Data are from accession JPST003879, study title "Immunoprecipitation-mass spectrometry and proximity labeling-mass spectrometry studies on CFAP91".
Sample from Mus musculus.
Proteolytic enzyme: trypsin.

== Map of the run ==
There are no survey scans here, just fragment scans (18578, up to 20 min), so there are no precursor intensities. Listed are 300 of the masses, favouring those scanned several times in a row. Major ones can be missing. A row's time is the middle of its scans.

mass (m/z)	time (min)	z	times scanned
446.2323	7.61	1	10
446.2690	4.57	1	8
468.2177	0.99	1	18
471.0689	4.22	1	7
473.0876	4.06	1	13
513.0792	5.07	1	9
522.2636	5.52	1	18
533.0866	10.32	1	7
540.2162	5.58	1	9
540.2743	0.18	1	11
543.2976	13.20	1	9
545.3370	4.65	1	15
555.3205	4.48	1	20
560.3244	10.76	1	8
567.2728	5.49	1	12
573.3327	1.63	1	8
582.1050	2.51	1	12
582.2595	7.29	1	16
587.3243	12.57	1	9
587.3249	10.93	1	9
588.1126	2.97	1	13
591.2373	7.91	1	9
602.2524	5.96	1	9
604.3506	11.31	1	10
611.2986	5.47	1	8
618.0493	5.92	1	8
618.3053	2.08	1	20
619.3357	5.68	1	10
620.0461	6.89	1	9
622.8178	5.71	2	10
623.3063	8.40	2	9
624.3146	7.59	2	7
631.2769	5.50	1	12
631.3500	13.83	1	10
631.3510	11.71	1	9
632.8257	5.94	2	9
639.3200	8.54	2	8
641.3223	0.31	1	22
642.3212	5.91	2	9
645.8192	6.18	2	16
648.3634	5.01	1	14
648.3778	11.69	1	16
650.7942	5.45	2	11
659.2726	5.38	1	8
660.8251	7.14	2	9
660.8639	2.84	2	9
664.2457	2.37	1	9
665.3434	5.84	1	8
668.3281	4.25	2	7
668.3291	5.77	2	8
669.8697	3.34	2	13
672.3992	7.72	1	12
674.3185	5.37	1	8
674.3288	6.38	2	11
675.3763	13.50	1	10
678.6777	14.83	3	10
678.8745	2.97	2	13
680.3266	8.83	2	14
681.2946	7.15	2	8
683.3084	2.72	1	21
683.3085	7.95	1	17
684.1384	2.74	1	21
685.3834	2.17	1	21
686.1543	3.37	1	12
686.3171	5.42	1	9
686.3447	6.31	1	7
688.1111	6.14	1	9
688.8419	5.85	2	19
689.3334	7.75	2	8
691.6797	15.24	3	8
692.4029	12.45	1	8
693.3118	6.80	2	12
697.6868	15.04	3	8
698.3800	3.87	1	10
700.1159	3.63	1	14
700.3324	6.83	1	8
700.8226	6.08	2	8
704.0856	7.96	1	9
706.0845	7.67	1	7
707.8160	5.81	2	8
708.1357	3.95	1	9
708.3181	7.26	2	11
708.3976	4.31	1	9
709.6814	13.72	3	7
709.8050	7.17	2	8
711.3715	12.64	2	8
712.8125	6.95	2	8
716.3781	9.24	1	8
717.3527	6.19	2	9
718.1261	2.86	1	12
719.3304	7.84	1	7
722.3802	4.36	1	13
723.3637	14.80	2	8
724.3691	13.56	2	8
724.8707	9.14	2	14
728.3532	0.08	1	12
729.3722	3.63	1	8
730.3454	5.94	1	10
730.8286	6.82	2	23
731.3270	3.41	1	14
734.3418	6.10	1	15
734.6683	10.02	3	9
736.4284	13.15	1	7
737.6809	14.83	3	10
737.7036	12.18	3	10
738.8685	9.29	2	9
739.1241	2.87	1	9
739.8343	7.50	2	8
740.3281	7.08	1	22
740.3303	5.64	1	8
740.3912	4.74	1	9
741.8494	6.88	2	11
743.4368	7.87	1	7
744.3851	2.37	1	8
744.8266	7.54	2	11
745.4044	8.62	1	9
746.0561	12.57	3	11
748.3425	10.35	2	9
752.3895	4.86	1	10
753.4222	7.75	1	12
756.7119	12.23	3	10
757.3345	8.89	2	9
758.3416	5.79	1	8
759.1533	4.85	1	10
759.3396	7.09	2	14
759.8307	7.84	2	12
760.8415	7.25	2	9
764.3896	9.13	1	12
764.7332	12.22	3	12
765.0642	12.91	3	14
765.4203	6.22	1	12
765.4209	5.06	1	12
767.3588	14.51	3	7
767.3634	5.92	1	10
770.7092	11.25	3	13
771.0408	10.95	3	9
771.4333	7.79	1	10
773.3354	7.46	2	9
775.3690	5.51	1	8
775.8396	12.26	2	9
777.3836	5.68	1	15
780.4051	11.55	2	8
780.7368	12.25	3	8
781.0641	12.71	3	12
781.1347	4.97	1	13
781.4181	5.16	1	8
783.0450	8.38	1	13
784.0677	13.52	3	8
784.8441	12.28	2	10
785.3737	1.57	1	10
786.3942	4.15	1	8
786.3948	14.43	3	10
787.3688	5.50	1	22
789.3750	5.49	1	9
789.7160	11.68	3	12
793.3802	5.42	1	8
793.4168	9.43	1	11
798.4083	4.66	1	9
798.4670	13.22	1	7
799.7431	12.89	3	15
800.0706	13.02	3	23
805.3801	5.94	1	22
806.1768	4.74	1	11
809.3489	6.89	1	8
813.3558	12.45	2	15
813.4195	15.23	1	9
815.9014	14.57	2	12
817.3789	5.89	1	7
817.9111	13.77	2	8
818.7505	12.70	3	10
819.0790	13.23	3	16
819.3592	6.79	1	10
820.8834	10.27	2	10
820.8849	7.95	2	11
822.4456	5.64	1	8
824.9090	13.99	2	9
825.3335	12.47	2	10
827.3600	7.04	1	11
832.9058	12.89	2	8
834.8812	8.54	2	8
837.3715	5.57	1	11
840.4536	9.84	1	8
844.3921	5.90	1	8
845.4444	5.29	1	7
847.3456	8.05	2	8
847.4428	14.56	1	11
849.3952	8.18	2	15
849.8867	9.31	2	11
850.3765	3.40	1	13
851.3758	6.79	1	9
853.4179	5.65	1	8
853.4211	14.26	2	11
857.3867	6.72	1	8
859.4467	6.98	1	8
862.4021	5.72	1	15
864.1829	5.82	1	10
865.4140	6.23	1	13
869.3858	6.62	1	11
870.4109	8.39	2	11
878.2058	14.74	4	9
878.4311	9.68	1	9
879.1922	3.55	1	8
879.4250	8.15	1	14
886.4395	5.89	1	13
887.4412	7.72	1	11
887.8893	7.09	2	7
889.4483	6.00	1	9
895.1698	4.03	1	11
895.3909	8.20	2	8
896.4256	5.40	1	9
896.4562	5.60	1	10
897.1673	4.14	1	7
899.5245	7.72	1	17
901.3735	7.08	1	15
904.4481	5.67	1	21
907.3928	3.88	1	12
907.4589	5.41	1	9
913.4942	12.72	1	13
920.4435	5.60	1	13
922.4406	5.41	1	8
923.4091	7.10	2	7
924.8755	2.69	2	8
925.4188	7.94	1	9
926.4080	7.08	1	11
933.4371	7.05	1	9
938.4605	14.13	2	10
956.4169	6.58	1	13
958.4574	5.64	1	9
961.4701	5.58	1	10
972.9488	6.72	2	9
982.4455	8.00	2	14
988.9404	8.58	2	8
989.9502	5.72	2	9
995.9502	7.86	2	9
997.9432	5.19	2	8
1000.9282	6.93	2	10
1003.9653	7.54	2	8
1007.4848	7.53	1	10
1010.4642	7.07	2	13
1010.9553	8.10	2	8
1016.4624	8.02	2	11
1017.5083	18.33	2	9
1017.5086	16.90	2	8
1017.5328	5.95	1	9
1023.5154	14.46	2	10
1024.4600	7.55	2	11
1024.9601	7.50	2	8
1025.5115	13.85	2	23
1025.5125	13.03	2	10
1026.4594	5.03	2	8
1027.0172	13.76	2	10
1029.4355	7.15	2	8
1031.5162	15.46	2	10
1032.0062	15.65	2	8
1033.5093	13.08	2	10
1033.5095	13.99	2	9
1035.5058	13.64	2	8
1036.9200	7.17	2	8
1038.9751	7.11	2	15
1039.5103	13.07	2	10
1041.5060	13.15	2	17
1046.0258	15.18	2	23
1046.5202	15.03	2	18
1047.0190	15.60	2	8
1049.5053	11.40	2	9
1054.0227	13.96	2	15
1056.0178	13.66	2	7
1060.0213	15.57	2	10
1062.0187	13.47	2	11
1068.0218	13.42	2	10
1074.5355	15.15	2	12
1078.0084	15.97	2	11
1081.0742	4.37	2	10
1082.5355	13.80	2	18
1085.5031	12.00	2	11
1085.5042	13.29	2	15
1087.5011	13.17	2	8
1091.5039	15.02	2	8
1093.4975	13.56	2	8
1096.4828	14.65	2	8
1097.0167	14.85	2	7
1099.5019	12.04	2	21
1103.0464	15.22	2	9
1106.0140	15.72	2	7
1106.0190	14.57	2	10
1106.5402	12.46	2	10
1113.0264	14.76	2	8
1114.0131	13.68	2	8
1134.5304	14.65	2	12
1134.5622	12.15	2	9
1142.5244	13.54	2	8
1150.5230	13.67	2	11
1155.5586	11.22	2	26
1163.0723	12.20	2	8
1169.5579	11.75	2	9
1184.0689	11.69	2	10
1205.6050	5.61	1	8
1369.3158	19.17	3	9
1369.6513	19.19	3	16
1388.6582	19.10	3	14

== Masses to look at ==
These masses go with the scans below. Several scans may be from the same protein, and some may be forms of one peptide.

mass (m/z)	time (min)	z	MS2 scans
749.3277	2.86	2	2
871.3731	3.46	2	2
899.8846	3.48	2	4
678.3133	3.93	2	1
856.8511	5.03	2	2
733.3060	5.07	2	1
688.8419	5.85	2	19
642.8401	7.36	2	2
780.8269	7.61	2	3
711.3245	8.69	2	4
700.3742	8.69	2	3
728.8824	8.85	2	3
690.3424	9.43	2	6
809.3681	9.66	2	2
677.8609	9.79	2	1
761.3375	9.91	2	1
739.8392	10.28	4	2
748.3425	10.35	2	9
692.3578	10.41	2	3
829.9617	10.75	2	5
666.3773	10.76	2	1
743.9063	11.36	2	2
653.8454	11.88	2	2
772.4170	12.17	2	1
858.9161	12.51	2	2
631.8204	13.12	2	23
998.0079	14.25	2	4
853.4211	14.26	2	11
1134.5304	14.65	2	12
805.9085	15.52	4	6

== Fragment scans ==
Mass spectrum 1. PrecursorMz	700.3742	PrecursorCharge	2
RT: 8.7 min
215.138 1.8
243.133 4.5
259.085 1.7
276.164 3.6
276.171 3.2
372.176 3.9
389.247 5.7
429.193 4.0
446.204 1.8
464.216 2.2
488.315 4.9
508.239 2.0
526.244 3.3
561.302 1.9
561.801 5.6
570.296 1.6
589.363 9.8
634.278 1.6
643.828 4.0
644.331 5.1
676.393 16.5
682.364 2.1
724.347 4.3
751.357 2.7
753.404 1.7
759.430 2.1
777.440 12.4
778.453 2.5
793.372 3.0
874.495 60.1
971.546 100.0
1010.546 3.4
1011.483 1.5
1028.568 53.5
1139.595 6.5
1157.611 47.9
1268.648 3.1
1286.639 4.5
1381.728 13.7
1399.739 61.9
Peak labels: y(9) at 971.546, parent at 1399.739, y(8) at 874.495, y(10) at 1028.568, y(11) at 1157.611, y(6) at 676.393, y(7) at 777.440, y(5) at 589.363, y(11)-H2O at 1139.595, y(3) at 389.247, y(12)++ M+1 at 644.331, y(4) at 488.315, b(2) at 243.133, y(12) at 1286.639, b(7) at 724.347, y(12)++ at 643.828, b(4) at 429.193, b(3) at 372.176, y(2) at 276.164, y(10)-H2O at 1010.546, b(5) at 526.244, y(12)-H2O at 1268.648, b(8)-H2O at 793.372, y(7)-H2O at 759.430, b(5)-H2O at 508.239, a(2) at 215.138, y(11)-H2O++ at 570.296, b(10) at 1011.483
Possible peptides:
  LEEGPPTSTVLTR 99%

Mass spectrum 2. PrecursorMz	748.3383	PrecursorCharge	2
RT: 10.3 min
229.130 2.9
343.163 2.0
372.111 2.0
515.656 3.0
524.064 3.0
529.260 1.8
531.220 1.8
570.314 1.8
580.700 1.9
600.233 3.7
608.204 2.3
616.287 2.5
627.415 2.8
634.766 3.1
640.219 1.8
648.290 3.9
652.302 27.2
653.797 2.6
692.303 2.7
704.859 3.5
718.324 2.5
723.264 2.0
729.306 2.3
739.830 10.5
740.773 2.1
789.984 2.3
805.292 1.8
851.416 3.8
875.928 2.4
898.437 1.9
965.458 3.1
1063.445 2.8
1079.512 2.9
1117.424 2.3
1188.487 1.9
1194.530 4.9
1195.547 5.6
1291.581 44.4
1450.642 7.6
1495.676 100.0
Peak labels: parent at 1495.676, y(11) at 1291.581, parent-NH3++ at 739.830, y(10) at 1194.530, y(7) at 851.416, y(8) at 965.458, y(9) at 1079.512, b(4) at 531.220
Possible peptides:
  (+57.02)-FPDNNSEDFVVR 40%

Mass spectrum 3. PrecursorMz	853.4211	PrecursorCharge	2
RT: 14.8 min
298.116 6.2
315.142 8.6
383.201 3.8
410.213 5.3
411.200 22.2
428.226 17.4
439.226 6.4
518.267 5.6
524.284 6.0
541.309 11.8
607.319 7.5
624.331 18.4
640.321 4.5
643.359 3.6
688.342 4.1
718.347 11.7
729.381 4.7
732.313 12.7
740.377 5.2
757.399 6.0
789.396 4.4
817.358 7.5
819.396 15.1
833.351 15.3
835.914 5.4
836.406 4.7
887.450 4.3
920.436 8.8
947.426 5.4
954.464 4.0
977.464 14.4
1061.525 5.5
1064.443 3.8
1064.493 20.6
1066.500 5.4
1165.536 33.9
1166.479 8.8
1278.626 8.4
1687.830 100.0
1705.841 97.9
Peak labels: parent at 1705.841, y(11) at 1165.536, b(3)-NH3 at 411.200, y(10) at 1064.493, b(3) at 428.226, y(7) at 819.396, y(9) at 977.464, b(4) at 541.309, y(6) at 718.347, y(8) at 920.436, b(2) at 315.142, y(12) at 1278.626, b(2)-NH3 at 298.116, b(4)-NH3 at 524.284, y(4) at 518.267, b(3)-H2O at 410.213, b(6) at 729.381, y(14)++ at 789.396, b(8) at 887.450
Possible peptides:
  QWLLTSGTTEANAWK 99%

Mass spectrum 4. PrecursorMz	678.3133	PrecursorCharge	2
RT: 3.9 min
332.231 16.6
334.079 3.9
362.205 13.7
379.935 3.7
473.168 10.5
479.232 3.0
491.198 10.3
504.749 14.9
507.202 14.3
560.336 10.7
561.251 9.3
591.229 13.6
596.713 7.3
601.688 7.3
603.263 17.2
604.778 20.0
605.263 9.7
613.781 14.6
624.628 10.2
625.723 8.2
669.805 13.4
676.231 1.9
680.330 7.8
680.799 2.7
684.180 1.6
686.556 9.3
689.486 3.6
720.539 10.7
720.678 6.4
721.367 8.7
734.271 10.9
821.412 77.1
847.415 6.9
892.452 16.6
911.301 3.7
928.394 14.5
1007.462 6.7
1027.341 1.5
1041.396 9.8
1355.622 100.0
Peak labels: parent at 1355.622, y(6) at 821.412, y(10)++ at 604.778, y(2) at 332.231, y(7) at 892.452, parent-NH3++ at 669.805, y(4) at 560.336, b(10)++ at 605.263
Possible peptides:
  FSNDATC(+57.02)DIK(+57.02)K 60%
  FSNDATC(+57.02)D(+57.02)IKK 10%
Positional isomers that this scan does not fully resolve.

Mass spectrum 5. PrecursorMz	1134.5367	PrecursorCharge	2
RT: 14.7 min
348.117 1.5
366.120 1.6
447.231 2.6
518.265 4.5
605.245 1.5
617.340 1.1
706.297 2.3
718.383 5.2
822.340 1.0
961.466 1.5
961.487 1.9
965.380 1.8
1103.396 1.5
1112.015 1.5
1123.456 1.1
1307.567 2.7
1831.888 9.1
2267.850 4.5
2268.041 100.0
Peak labels: parent at 2268.041, y(18) at 1831.888, y(6) at 718.383, y(4) at 518.265, b(14) at 1307.567, y(3) at 447.231, b(7) at 706.297, y(8) at 961.487, b(10) at 965.380, b(3) at 366.120, b(6) at 605.245, b(3)-H2O at 348.117, b(12) at 1123.456, y(5) at 617.340
Possible peptides:
  YDSAPATDGSGTALGWTVAWKN 90%

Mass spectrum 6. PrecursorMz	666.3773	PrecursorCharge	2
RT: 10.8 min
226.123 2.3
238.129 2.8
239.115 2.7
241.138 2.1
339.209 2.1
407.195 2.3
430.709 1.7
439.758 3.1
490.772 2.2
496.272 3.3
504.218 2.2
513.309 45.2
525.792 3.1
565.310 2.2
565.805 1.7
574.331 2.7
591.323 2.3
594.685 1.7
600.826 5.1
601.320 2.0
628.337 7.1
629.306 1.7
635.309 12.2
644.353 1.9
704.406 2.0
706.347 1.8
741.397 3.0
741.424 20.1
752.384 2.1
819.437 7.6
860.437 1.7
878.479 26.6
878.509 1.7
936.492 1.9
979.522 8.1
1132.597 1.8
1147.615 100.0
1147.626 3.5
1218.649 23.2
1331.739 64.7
Peak labels: parent at 1331.739, y(4) at 513.309, y(7) at 878.479, y(11) at 1218.649, y(6) at 741.424, int. PATHLD at 635.309, y(8) at 979.522, b(8) at 819.437, y(5) at 628.337, y(11)-H2O++ at 600.826, y(10) at 1147.626, y(9)++ at 525.792, b(6) at 591.323, y(10)-H2O++ at 565.310, y(11)-NH3++ at 601.320, b(7) at 704.406, y(10)-NH3++ at 565.805
Possible peptides:
  IAPATHLDPQLR 99%

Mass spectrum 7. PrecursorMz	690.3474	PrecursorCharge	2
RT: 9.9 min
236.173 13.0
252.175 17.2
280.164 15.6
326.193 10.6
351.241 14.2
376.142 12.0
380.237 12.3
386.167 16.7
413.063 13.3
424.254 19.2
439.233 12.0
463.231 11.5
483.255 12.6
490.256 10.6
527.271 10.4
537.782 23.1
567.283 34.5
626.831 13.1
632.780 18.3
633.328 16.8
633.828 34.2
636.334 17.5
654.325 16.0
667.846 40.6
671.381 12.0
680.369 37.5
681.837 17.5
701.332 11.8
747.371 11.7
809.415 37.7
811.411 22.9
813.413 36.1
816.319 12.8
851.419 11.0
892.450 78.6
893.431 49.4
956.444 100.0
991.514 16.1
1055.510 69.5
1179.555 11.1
Peak labels: y(7) at 956.444, y(7)-CH4SO at 892.450, y(8) at 1055.510, y(6) at 809.415, y(5) at 680.369, b(7) at 813.413, y(4) at 567.283, b(4) at 424.254, b(6)-CH4SO at 636.334, parent-NH3++ at 681.837, y(10)++ at 633.328, y(8)-CH4SO at 991.514, y(3) at 439.233
Possible peptides:
  (+57.02)-GPIVM(+15.99)ELQTYR 85%

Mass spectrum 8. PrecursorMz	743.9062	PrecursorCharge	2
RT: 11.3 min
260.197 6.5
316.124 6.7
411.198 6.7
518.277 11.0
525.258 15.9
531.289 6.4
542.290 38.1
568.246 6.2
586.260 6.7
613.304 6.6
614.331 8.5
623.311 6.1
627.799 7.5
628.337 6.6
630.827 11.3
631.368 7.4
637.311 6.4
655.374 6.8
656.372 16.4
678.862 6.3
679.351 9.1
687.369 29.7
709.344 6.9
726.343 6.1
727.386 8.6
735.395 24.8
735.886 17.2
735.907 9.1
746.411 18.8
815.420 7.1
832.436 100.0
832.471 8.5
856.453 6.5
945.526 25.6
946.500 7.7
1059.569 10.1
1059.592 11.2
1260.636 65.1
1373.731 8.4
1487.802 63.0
Peak labels: y(7) at 832.436, y(11) at 1260.636, b(5) at 542.290, y(12)++ at 687.369, y(8) at 945.526, parent-NH3++ at 735.395, b(5)-NH3 at 525.258, y(11)++ at 630.827, y(4) at 518.277, y(9) at 1059.569, y(5)-NH3 at 614.331, y(12) at 1373.731, y(5) at 631.368, y(7)-NH3 at 815.420, b(6) at 655.374, int. SNN at 316.124, b(8) at 856.453, y(2) at 260.197, y(12)-NH3++ at 678.862
Possible peptides:
  IISNNLSNIEELK 99%

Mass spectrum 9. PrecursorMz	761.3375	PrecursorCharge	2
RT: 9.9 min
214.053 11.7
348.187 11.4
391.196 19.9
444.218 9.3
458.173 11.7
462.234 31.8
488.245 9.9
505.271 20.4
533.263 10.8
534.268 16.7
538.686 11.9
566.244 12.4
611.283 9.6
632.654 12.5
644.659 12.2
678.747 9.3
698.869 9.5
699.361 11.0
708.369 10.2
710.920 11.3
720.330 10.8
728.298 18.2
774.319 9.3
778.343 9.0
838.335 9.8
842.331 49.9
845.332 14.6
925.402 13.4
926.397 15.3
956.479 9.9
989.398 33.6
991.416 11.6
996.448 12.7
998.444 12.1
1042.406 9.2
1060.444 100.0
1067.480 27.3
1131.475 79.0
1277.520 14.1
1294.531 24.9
Peak labels: y(9) at 1060.444, y(10) at 1131.475, y(7) at 842.331, y(8) at 989.398, b(4) at 462.234, y(10)-CH4SO at 1067.480, y(11) at 1294.531, a(5) at 505.271, b(3) at 391.196, y(8)-CH4SO M+1 at 926.397, y(11)-NH3 at 1277.520, y(8)-CH4SO at 925.402, y(10)++ at 566.244, b(5) at 533.263, b(4)-H2O at 444.218
Possible peptides:
  (+57.02)-GLYAAFDC(+57.02)TATM(+15.99)K 35%

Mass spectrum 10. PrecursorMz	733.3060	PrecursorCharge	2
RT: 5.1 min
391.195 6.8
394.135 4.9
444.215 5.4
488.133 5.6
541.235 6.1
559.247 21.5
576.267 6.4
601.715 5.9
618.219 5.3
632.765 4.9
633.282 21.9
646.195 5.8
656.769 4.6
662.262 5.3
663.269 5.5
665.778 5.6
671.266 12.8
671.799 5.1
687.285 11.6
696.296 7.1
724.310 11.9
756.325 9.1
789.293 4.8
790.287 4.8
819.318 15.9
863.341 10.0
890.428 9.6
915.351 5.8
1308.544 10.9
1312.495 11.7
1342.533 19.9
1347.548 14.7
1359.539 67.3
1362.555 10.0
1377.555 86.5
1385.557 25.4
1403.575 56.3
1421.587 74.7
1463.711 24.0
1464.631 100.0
Peak labels: nothing assigned
Possible peptides: none found

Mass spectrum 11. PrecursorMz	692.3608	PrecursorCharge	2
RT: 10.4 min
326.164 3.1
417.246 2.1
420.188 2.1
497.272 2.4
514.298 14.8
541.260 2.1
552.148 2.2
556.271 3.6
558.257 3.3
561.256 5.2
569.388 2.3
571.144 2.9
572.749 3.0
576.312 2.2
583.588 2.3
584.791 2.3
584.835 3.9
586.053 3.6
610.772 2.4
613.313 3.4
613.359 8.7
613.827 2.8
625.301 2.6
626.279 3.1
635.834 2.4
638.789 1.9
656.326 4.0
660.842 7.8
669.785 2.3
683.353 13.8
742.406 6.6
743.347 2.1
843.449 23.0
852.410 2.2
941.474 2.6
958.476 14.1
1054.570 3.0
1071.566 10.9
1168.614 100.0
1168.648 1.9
Peak labels: nothing assigned
Possible peptides: not identified

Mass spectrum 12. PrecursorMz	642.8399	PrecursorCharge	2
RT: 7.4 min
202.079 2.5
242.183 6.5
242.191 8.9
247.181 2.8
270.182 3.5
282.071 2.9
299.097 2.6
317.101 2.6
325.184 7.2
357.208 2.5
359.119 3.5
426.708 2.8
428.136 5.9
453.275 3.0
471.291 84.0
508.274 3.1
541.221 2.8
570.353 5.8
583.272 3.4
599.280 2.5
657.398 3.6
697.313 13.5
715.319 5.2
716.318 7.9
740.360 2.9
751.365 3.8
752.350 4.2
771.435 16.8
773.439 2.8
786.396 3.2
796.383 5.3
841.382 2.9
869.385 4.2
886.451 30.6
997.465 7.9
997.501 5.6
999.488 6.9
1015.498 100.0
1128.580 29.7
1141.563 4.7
Peak labels: y(9) at 1015.498, y(4) at 471.291, y(8) at 886.451, y(10) at 1128.580, y(7) at 771.435, b(6)-H2O at 697.313, int. VPQ at 325.184, a(2) at 242.183, y(5) at 570.353, y(9)-H2O at 997.501, b(7)-H2O at 796.383, b(6) at 715.319, y(6) at 657.398, int. EDN at 359.119, b(2) at 270.182, y(4)-H2O at 453.275, y(3)-NH3 at 357.208, int. NS at 202.079
Possible peptides:
  (+57.02)-VLEDNSVPQVK 85%

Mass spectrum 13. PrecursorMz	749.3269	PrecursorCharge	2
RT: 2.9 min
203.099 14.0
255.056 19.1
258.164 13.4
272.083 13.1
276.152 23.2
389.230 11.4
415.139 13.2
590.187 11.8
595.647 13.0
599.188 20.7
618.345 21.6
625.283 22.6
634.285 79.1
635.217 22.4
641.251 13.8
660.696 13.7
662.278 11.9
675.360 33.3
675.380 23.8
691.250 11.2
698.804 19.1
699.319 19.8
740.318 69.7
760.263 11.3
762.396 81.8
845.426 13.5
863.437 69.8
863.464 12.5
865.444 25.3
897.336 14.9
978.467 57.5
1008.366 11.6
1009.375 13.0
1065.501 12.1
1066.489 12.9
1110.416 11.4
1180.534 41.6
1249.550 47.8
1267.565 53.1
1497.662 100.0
Peak labels: y(7) at 762.396, y(12)++ at 634.285, y(8) at 863.437, parent-H2O++ at 740.318, y(9) at 978.467, y(12) at 1267.565, y(12)-H2O at 1249.550, y(11) at 1180.534, y(6) at 675.360, y(2) at 276.152, y(12)-H2O++ at 625.283, b(6) at 635.217, y(5) at 618.345, y(13)++ at 698.804, a(2) at 203.099, y(8)-H2O at 845.426, b(4)-H2O at 415.139, b(10) M+1 at 1009.375, y(10) at 1065.501, b(10) at 1008.366
Possible peptides:
  TESDSDTSGQTLEK 99%

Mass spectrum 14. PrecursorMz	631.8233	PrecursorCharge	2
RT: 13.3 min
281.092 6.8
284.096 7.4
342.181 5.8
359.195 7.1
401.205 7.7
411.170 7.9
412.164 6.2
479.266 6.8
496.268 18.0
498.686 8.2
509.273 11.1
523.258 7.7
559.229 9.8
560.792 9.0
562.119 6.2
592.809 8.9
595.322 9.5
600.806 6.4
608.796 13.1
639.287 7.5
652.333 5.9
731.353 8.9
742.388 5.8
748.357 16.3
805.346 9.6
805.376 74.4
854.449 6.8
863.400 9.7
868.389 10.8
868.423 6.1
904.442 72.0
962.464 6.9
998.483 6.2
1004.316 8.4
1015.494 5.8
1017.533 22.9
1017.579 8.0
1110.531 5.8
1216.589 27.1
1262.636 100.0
Peak labels: parent at 1262.636, y(7) at 805.376, y(8) at 904.442, y(9) at 1017.533, y(4) at 496.268, y(6) at 748.357, y(9)++ at 509.273, b(3) at 359.195, b(8) at 868.423, b(6) at 652.333, b(9) at 1015.494
Possible peptides:
  (+57.02)-STLVGHDTFTK 70%

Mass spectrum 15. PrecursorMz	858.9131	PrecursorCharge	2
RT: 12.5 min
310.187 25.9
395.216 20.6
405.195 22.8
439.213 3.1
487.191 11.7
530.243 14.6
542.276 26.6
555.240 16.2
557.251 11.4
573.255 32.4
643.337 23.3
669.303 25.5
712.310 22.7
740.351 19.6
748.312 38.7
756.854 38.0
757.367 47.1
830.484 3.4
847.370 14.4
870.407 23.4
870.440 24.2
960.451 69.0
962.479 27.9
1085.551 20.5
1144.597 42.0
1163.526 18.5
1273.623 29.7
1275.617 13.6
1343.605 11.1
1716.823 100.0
Peak labels: parent at 1716.823, y(8) at 960.451, b(7) at 757.367, y(10) at 1144.597, y(6) at 748.312, b(5) at 573.255, y(11) at 1273.623, b(8) at 870.440, y(3) at 405.195, b(5)-H2O at 555.240, y(7) at 847.370
Possible peptides:
  GLTD(+57.02)ELALVDNNEEK 15%
  (+57.02)-GLTDELALVDNNEEK 15%
Positional isomers that this scan does not fully resolve.

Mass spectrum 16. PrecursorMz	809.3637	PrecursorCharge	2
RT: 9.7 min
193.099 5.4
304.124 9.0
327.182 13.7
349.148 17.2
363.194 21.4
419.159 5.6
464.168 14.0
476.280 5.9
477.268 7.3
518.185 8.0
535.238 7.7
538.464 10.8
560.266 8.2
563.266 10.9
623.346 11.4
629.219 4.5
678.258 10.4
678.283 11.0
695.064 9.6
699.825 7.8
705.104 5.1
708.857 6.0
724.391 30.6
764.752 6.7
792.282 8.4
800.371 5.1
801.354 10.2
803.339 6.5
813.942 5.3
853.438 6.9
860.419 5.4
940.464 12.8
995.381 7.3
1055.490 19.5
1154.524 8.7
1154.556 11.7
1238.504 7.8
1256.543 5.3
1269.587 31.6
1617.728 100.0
Peak labels: parent at 1617.728, y(11) at 1269.587, y(6) at 724.391, y(3) at 363.194, y(9) at 1055.490, b(2) at 349.148, b(3) at 464.168, y(8) at 940.464, y(10) at 1154.556, y(5) at 623.346, b(5) at 678.258, b(10)-NH3 at 1238.504, b(8) at 995.381, y(7) at 853.438, y(4) at 476.280, a(1) at 193.099, parent-H2O++ at 800.371
Possible peptides:
  (+57.02)-YQDVDSETFISTR 70%

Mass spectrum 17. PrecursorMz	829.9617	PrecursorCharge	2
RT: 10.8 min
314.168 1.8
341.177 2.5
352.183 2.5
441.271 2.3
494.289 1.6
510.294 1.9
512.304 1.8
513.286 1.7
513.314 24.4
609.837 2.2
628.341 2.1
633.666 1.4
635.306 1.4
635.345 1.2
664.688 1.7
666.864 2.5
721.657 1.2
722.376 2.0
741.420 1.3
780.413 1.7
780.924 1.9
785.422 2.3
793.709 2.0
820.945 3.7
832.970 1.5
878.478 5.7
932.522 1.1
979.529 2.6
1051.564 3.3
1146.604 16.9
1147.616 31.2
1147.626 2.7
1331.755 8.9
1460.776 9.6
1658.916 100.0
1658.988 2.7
Relative to scan 6, this peptide measures about 327.17 Da heavier. Shared peaks include that scan's y(4), y(5), y(6), y(7), y(8) and y(10). Shifted by that mass: that scan's b(8) to 1146.604 (b(11) here).
Peak labels: parent at 1658.916, y(4) at 513.314, b(11) at 1146.604, y(13) at 1460.776, y(12) at 1331.755, y(7) at 878.478, parent-H2O++ at 820.945, y(10) at 1147.626, y(8) at 979.529, b(4) at 441.271, y(11)++ at 609.837, y(5) at 628.341, y(13)-NH3++ at 722.376, b(5) at 512.304, int. EIA at 314.168, b(5)-H2O at 494.289, y(6) at 741.420
Possible peptides:
  VVEIAPATHLDPQLR 99%

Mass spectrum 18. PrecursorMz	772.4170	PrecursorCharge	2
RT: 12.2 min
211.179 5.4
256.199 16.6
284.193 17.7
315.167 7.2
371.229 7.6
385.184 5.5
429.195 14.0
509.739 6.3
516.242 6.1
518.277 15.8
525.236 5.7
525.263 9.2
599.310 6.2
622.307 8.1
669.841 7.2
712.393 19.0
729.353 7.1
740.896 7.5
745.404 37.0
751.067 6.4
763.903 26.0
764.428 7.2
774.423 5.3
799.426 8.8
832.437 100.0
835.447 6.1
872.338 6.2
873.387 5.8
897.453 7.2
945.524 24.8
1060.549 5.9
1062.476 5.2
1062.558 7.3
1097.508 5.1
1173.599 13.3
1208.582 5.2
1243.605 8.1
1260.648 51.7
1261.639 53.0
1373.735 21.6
Compared with scan 8, the neutral mass is about 57.02 Da heavier. The peaks in common include scan 8's y(4), y(7), y(8), y(11) and y(12). Moved by the same mass: that scan's b(5) to 599.310, b(6) to 712.393.
Peak labels: y(7) at 832.437, y(11) at 1260.648, y(6) at 745.404, parent-NH3++ at 763.903, y(8) at 945.524, y(12) at 1373.735, b(6) at 712.393, b(2) at 284.193, a(2) at 256.199, y(4) at 518.277, y(10) at 1173.599, b(7) at 799.426, y(11)-NH3++ at 622.307, y(11)-NH3 at 1243.605, b(3) at 371.229, b(5) at 599.310
Possible peptides:
  (+57.02)-IISNNLSNIEELK 85%

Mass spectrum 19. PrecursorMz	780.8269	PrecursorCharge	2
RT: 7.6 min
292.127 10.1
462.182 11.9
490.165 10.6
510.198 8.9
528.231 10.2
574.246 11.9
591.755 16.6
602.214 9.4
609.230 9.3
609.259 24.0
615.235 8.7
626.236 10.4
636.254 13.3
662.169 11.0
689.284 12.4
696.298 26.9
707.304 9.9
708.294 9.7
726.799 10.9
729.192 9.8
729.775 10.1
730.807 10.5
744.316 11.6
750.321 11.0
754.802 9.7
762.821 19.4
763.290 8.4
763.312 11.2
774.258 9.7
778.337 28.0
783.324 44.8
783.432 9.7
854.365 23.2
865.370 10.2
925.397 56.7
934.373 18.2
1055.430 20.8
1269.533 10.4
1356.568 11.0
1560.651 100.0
Peak labels: parent at 1560.651, y(9) at 925.397, y(7) at 783.324, b(7) at 778.337, y(6) at 696.298, y(5) at 609.259, y(8) at 854.365, b(9)-H2O at 934.373, y(11)++ at 591.755, b(5) at 636.254, b(6)-H2O at 689.284, y(13) at 1356.568, y(12) at 1269.533, b(8) at 865.370, b(2) at 292.127, b(6) at 707.304
Possible peptides:
  (+57.02)-FSSQEAASSFGDDR 80%

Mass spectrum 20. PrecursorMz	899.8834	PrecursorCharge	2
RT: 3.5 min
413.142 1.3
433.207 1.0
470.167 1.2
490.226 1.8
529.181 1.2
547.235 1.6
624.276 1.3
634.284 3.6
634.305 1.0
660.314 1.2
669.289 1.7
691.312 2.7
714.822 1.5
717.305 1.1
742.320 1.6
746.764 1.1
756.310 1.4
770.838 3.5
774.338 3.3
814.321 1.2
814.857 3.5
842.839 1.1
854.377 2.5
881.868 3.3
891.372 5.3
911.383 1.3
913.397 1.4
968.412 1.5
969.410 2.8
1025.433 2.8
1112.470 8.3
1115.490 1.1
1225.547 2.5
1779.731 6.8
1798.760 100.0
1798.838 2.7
Peak labels: parent at 1798.760, y(14) at 1112.470, parent-NH3++ at 891.372, y(8) at 634.284, y(20)++ at 770.838, b(10) at 774.338, y(13) at 1025.433, y(9) at 691.312, y(10) at 854.377, y(15) at 1225.547, y(6) at 490.226, b(9)-H2O at 669.289, y(19)++ at 742.320, y(12) at 968.412, b(10)-H2O at 756.310, y(11) at 911.383, y(5) at 433.207
Possible peptides:
  (+57.02)-GGSGGGGSISGGGYGSGGGSGGR 35%

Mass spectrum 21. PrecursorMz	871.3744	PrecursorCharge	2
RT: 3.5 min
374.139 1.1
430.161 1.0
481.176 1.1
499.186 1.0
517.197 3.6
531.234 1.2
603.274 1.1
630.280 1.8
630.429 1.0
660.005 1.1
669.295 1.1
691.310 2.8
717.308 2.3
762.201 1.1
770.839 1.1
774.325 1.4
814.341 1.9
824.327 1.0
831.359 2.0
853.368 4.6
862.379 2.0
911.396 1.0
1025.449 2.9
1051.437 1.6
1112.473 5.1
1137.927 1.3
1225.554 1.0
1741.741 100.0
Peak labels: parent at 1741.741, y(14) at 1112.473, b(8) at 517.197, y(13) at 1025.449, y(9) at 691.310, b(10) at 717.308, parent-H2O++ at 862.379, b(12) at 831.359, y(21)++ at 814.341, b(9) at 630.280, b(14) at 1051.437, b(11) at 774.325, y(20)++ at 770.839, b(7) at 430.161, y(11) at 911.396, b(8)-H2O at 499.186, y(15) at 1225.554
Possible peptides:
  GGSGGGGSISGGGYGSGGGSGGR 90%

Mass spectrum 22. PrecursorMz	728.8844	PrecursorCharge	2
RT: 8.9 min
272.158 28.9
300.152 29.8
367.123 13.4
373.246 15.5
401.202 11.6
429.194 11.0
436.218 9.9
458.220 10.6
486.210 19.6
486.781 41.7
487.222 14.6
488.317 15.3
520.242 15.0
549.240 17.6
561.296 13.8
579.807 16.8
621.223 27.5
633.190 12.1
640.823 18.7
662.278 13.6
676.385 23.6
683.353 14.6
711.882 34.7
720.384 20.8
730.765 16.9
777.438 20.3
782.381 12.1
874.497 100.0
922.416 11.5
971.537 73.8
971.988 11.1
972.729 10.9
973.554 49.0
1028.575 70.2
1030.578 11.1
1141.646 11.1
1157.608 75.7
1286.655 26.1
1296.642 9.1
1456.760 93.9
Relative to scan 1, the neutral mass is about 57.02 Da heavier. Recurring here: that scan's y(4), y(6), y(7), y(8), y(9), y(10), y(11) and y(12). Moved by the same mass: that scan's b(2) to 300.152, b(3) to 429.194, b(4) to 486.210.
Peak labels: y(8) at 874.497, parent at 1456.760, y(11) at 1157.608, y(9) at 971.537, y(10) at 1028.575, b(2) at 300.152, a(2) at 272.158, y(12) at 1286.655, y(6) at 676.385, parent-NH3++ at 720.384, y(7) at 777.438, b(4) at 486.210, y(4) at 488.317, a(3) at 401.202, b(3) at 429.194, a(4) at 458.220
Possible peptides:
  (+57.02)-LEEGPPTSTVLTR 80%

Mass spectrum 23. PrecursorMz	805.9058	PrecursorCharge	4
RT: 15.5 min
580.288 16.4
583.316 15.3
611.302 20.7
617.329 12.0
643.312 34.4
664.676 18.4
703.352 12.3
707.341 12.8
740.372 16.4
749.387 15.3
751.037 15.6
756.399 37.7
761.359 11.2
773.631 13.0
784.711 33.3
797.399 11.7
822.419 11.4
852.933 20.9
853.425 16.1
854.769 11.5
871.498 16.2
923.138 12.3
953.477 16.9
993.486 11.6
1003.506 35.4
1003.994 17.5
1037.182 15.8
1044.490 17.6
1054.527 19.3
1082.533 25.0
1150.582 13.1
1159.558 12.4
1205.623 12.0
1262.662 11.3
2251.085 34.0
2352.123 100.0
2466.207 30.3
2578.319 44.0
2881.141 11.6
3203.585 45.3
Peak labels: y(22) at 2352.123, y(24) at 2578.319, b(6) at 756.399, y(18)++ at 1003.506, b(5) at 643.312, y(21) at 2251.085, y(22)+++ at 784.711, y(20)++ at 1082.533, y(15)++ at 852.933, y(5) at 611.302, y(21)+++ at 751.037, b(21)-NH3++ at 1150.582, y(11) at 1205.623, y(23)+++ at 822.419
Possible peptides:
  INTQWLLTSGTTEANAWKSTLVGHDTFTK 90%

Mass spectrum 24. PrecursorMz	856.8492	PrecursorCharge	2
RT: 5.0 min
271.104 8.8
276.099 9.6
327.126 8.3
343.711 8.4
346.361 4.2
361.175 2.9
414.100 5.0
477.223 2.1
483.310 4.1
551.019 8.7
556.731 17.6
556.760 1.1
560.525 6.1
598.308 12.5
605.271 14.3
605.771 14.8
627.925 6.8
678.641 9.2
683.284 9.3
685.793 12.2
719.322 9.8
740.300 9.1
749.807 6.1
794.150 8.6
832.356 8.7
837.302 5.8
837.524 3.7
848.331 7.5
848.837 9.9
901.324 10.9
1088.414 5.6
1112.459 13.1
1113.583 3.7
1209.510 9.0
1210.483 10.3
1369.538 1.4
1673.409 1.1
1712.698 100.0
Peak labels: y(9)++ at 556.731, y(9) at 1112.459, y(7)-NH3 at 901.324, parent-NH3++ M+1 at 848.837, y(2) at 276.099, y(10) at 1209.510, b(3)-NH3 at 327.126, parent-NH3++ at 848.331, y(11) at 1369.538
Possible peptides:
  TNQC(+57.02)PPPC(+57.02)C(+57.02)PPKPC(+57.02) 90%

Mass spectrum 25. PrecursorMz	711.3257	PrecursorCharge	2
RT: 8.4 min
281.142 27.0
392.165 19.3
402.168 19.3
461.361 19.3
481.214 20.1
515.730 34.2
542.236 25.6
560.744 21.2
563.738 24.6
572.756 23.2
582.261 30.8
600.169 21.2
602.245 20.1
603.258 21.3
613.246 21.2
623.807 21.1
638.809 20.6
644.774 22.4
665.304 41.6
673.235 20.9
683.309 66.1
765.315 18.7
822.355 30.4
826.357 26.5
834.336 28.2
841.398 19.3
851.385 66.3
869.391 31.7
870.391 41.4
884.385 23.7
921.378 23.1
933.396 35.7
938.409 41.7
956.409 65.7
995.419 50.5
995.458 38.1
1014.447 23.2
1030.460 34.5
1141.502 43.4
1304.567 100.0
Peak labels: b(12) at 1304.567, b(8)-H2O at 851.385, b(7) at 683.309, b(9) at 956.409, b(10)-H2O at 995.419, b(11) at 1141.502, b(9)-H2O at 938.409, b(7)-H2O at 665.304, y(9)-NH3 at 995.458, b(8) at 869.391, b(6) at 582.261, b(5) at 481.214, b(4)-H2O at 392.165, a(8) at 841.398
Possible peptides:
  NAHSATTWSGQYV 99%

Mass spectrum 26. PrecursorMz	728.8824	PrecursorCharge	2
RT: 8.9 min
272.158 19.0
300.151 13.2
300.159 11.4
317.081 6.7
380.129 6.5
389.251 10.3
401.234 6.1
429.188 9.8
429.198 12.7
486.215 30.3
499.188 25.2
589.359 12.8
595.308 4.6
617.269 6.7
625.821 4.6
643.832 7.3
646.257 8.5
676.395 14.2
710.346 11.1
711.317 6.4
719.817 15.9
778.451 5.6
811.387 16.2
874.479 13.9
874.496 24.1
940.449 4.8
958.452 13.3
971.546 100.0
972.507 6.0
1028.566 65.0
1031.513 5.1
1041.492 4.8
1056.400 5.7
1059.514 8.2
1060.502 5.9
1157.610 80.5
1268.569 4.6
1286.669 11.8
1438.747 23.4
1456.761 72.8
Relative to scan 1, this peptide measures about 57.02 Da heavier. Shared peaks include that scan's y(3), y(5), y(6), y(8), y(9), y(10), y(11) and y(12)++. Moved by the same mass: that scan's b(3) to 429.198, b(4) to 486.215.
Peak labels: y(9) at 971.546, y(11) at 1157.610, parent at 1456.761, y(10) at 1028.566, b(4) at 486.215, y(8) at 874.496, a(2) at 272.158, y(6) at 676.395, y(5) at 589.359, b(3) at 429.198, y(12) at 1286.669, b(2) at 300.159, y(3) at 389.251, y(12)++ at 643.832
Possible peptides:
  (+57.02)-LEEGPPTSTVLTR 85%

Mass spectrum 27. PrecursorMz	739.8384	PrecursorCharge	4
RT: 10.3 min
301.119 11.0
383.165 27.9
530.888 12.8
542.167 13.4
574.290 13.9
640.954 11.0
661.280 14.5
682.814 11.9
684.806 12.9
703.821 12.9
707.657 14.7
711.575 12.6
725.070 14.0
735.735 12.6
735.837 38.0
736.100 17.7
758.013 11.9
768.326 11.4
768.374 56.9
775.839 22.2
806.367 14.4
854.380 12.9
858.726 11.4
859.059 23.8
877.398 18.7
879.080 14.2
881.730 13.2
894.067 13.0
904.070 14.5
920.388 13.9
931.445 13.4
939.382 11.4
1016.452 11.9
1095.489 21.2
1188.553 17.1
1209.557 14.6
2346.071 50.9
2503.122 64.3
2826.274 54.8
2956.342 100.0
Peak labels: y(23) at 2503.122, b(4) at 383.165, y(24)+++ M+1 at 859.059, b(16)++ at 775.839, y(10) at 1188.553, y(8) at 931.445, y(24)+++ at 858.726
Possible peptides:
  (+57.02)-GPNGASAGVAAQHSQC(+57.02)FAAWYGHC(+57.02)PGLK 30%

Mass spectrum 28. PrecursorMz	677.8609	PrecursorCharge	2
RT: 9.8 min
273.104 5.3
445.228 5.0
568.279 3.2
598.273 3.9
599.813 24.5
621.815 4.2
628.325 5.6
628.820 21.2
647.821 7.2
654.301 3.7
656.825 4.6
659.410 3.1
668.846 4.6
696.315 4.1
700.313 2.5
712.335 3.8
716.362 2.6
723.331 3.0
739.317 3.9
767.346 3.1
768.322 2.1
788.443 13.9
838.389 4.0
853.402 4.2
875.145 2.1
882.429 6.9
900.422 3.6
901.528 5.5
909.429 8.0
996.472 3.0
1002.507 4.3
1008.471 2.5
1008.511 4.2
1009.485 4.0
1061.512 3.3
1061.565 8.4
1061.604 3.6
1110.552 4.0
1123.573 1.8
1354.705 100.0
Peak labels: parent at 1354.705, y(11)++ at 599.813, y(8) at 788.443, y(10) at 1061.565, b(9) at 909.429, y(12)++ at 628.325, y(9) at 901.528, parent-H2O++ at 668.846, b(10) at 1008.511, b(6) at 696.315, b(8) at 838.389, y(7) at 659.410, b(7) at 767.346
Possible peptides:
  VGHC(+57.02)LEAAAVLSK 99%

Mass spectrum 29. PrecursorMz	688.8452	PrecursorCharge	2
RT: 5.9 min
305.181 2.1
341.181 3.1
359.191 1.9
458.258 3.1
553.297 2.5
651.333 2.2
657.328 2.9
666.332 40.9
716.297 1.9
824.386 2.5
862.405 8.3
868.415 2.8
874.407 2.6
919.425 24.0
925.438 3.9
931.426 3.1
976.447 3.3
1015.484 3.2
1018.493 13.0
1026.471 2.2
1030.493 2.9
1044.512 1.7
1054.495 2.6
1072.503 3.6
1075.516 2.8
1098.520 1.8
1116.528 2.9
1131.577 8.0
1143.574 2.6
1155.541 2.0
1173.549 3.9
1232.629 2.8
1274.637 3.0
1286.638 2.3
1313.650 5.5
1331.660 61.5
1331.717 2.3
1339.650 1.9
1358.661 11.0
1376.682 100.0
Peak labels: parent at 1376.682, b(12) at 1173.549, b(10) at 925.438, y(5) at 553.297, b(9) at 824.386, b(12)-H2O at 1155.541
Possible peptides:
  AQVAQPGGDTTFGK 40%

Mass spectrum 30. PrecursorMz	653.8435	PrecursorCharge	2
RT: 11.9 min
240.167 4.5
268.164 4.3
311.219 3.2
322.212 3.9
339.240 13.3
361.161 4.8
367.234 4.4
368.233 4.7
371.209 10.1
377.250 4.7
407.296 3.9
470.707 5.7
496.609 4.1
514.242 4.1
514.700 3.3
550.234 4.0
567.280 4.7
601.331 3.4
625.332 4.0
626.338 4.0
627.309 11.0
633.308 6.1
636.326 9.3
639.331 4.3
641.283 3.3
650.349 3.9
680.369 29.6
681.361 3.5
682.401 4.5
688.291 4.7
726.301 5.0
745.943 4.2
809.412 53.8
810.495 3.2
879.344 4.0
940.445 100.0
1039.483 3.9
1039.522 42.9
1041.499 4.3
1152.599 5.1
Relative to scan 7, this peptide measures about 73.01 Da lighter. The peaks in common include scan 7's y(4), y(5) and y(6).
Peak labels: y(7) at 940.445, y(6) at 809.412, y(8) at 1039.522, y(5) at 680.369, a(4) at 339.240, b(6) at 627.309, y(9) at 1152.599, y(4) at 567.280, a(3) at 240.167, b(4) at 367.234, b(3) at 268.164, y(10)++ at 625.332
Possible peptides:
  GPIVMELQTYR 99%

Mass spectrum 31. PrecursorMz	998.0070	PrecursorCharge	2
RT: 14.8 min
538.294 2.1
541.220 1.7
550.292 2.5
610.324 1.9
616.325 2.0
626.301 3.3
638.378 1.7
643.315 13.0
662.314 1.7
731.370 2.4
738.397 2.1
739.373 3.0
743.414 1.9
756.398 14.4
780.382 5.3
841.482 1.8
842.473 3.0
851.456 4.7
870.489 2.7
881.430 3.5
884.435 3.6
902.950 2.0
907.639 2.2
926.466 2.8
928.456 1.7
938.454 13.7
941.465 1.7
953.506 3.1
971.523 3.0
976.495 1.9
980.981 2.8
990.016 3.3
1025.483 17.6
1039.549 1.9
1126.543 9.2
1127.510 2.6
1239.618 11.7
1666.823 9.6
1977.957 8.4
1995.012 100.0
Peak labels: nothing assigned
Possible peptides: no confident match

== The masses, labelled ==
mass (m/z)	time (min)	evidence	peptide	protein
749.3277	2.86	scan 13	TESDSDTSGQTLEK	Smcp
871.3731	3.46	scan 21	GGSGGGGSISGGGYGSGGGSGGR	KRT2 of Homo sapiens (or a close relative), a contaminant
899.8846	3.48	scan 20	(+57.02)-GGSGGGGSISGGGYGSGGGSGGR (only a guess)	KRT2 of Homo sapiens (or a close relative), a contaminant, if the peptide is right
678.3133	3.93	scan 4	FSNDATC(+57.02)DIK(+57.02)K (uncertain)	Pdha2, if the peptide is right
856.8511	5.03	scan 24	TNQC(+57.02)PPPC(+57.02)C(+57.02)PPKPC(+57.02)	Smcp
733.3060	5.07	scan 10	unknown	-
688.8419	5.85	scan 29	AQVAQPGGDTTFGK (only a guess)	-
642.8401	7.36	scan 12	(+57.02)-VLEDNSVPQVK	Pdhb
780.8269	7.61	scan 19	(+57.02)-FSSQEAASSFGDDR (uncertain)	Pcca, if the peptide is right
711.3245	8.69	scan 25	NAHSATTWSGQYV	Streptavidin (P22629) of Streptomyces avidinii, a contaminant
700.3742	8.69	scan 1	LEEGPPTSTVLTR	Pdha2
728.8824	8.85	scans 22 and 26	(+57.02)-LEEGPPTSTVLTR	Pdha2
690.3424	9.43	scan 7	(+57.02)-GPIVM(+15.99)ELQTYR	Pdha2
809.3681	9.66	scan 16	(+57.02)-YQDVDSETFISTR (uncertain)	Thnsl1, if the peptide is right
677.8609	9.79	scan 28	VGHC(+57.02)LEAAAVLSK	Pdhb
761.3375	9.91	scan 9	(+57.02)-GLYAAFDC(+57.02)TATM(+15.99)K (only a guess)	Pc, if the peptide is right
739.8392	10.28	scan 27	(+57.02)-GPNGASAGVAAQHSQC(+57.02)FAAWYGHC(+57.02)PGLK (only a guess)	Pdhb, if the peptide is right
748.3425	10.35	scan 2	(+57.02)-FPDNNSEDFVVR (only a guess)	Cfap91, if the peptide is right
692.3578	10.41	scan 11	unknown	-
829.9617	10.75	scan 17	VVEIAPATHLDPQLR	Pc
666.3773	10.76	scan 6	IAPATHLDPQLR	Pc
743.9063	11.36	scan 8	IISNNLSNIEELK	Pdha2
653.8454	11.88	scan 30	GPIVMELQTYR	Pdha2
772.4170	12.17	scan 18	(+57.02)-IISNNLSNIEELK	Pdha2
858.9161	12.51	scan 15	GLTD(+57.02)ELALVDNNEEK (only a guess)	Ldhal6b, if the peptide is right
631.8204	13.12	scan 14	(+57.02)-STLVGHDTFTK (uncertain)	Streptavidin (P22629) of Streptomyces avidinii, a contaminant, if the peptide is right
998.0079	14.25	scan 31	unknown	-
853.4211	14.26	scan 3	QWLLTSGTTEANAWK	Streptavidin (P22629) of Streptomyces avidinii, a contaminant
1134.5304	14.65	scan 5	YDSAPATDGSGTALGWTVAWKN	Streptavidin (P22629) of Streptomyces avidinii, a contaminant
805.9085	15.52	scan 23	INTQWLLTSGTTEANAWKSTLVGHDTFTK	Streptavidin (P22629) of Streptomyces avidinii, a contaminant

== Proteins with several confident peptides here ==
- Scans 1, 7, 8, 18, 26 and 30: 3 peptides of Pyruvate dehydrogenase E1 component subunit alpha, testis-specific form, mitochondrial (Pdha2, P35487). These scans cover residues 47-59, 279-289 and 325-337 of its 391 residues. Scans 4 and 22 may belong here too.
- Scans 3, 5, 23 and 25: 4 peptides of Streptavidin (P22629, Streptomyces avidinii), a common contaminant. These scans cover residues 84-105, 109-121 and 128-156 of its 183 residues. Scan 14 may belong here too.
- Scans 6 and 17: 2 peptides of Pyruvate carboxylase, mitochondrial (Pc, Q05920). These scans cover residues 274-288 of its 1178 residues. Scan 9 may belong here too.
- Scans 12 and 28: 2 peptides of Pyruvate dehydrogenase E1 component subunit beta, mitochondrial (Pdhb, Q9D051). These scans cover residues 246-258 and 337-347 of its 359 residues. Scan 27 may belong here too.
- Scans 13 and 24: 2 peptides of Sperm mitochondrial-associated cysteine-rich protein (Smcp, P15265). These scans cover residues 7-20 and 108-121 of its 143 residues.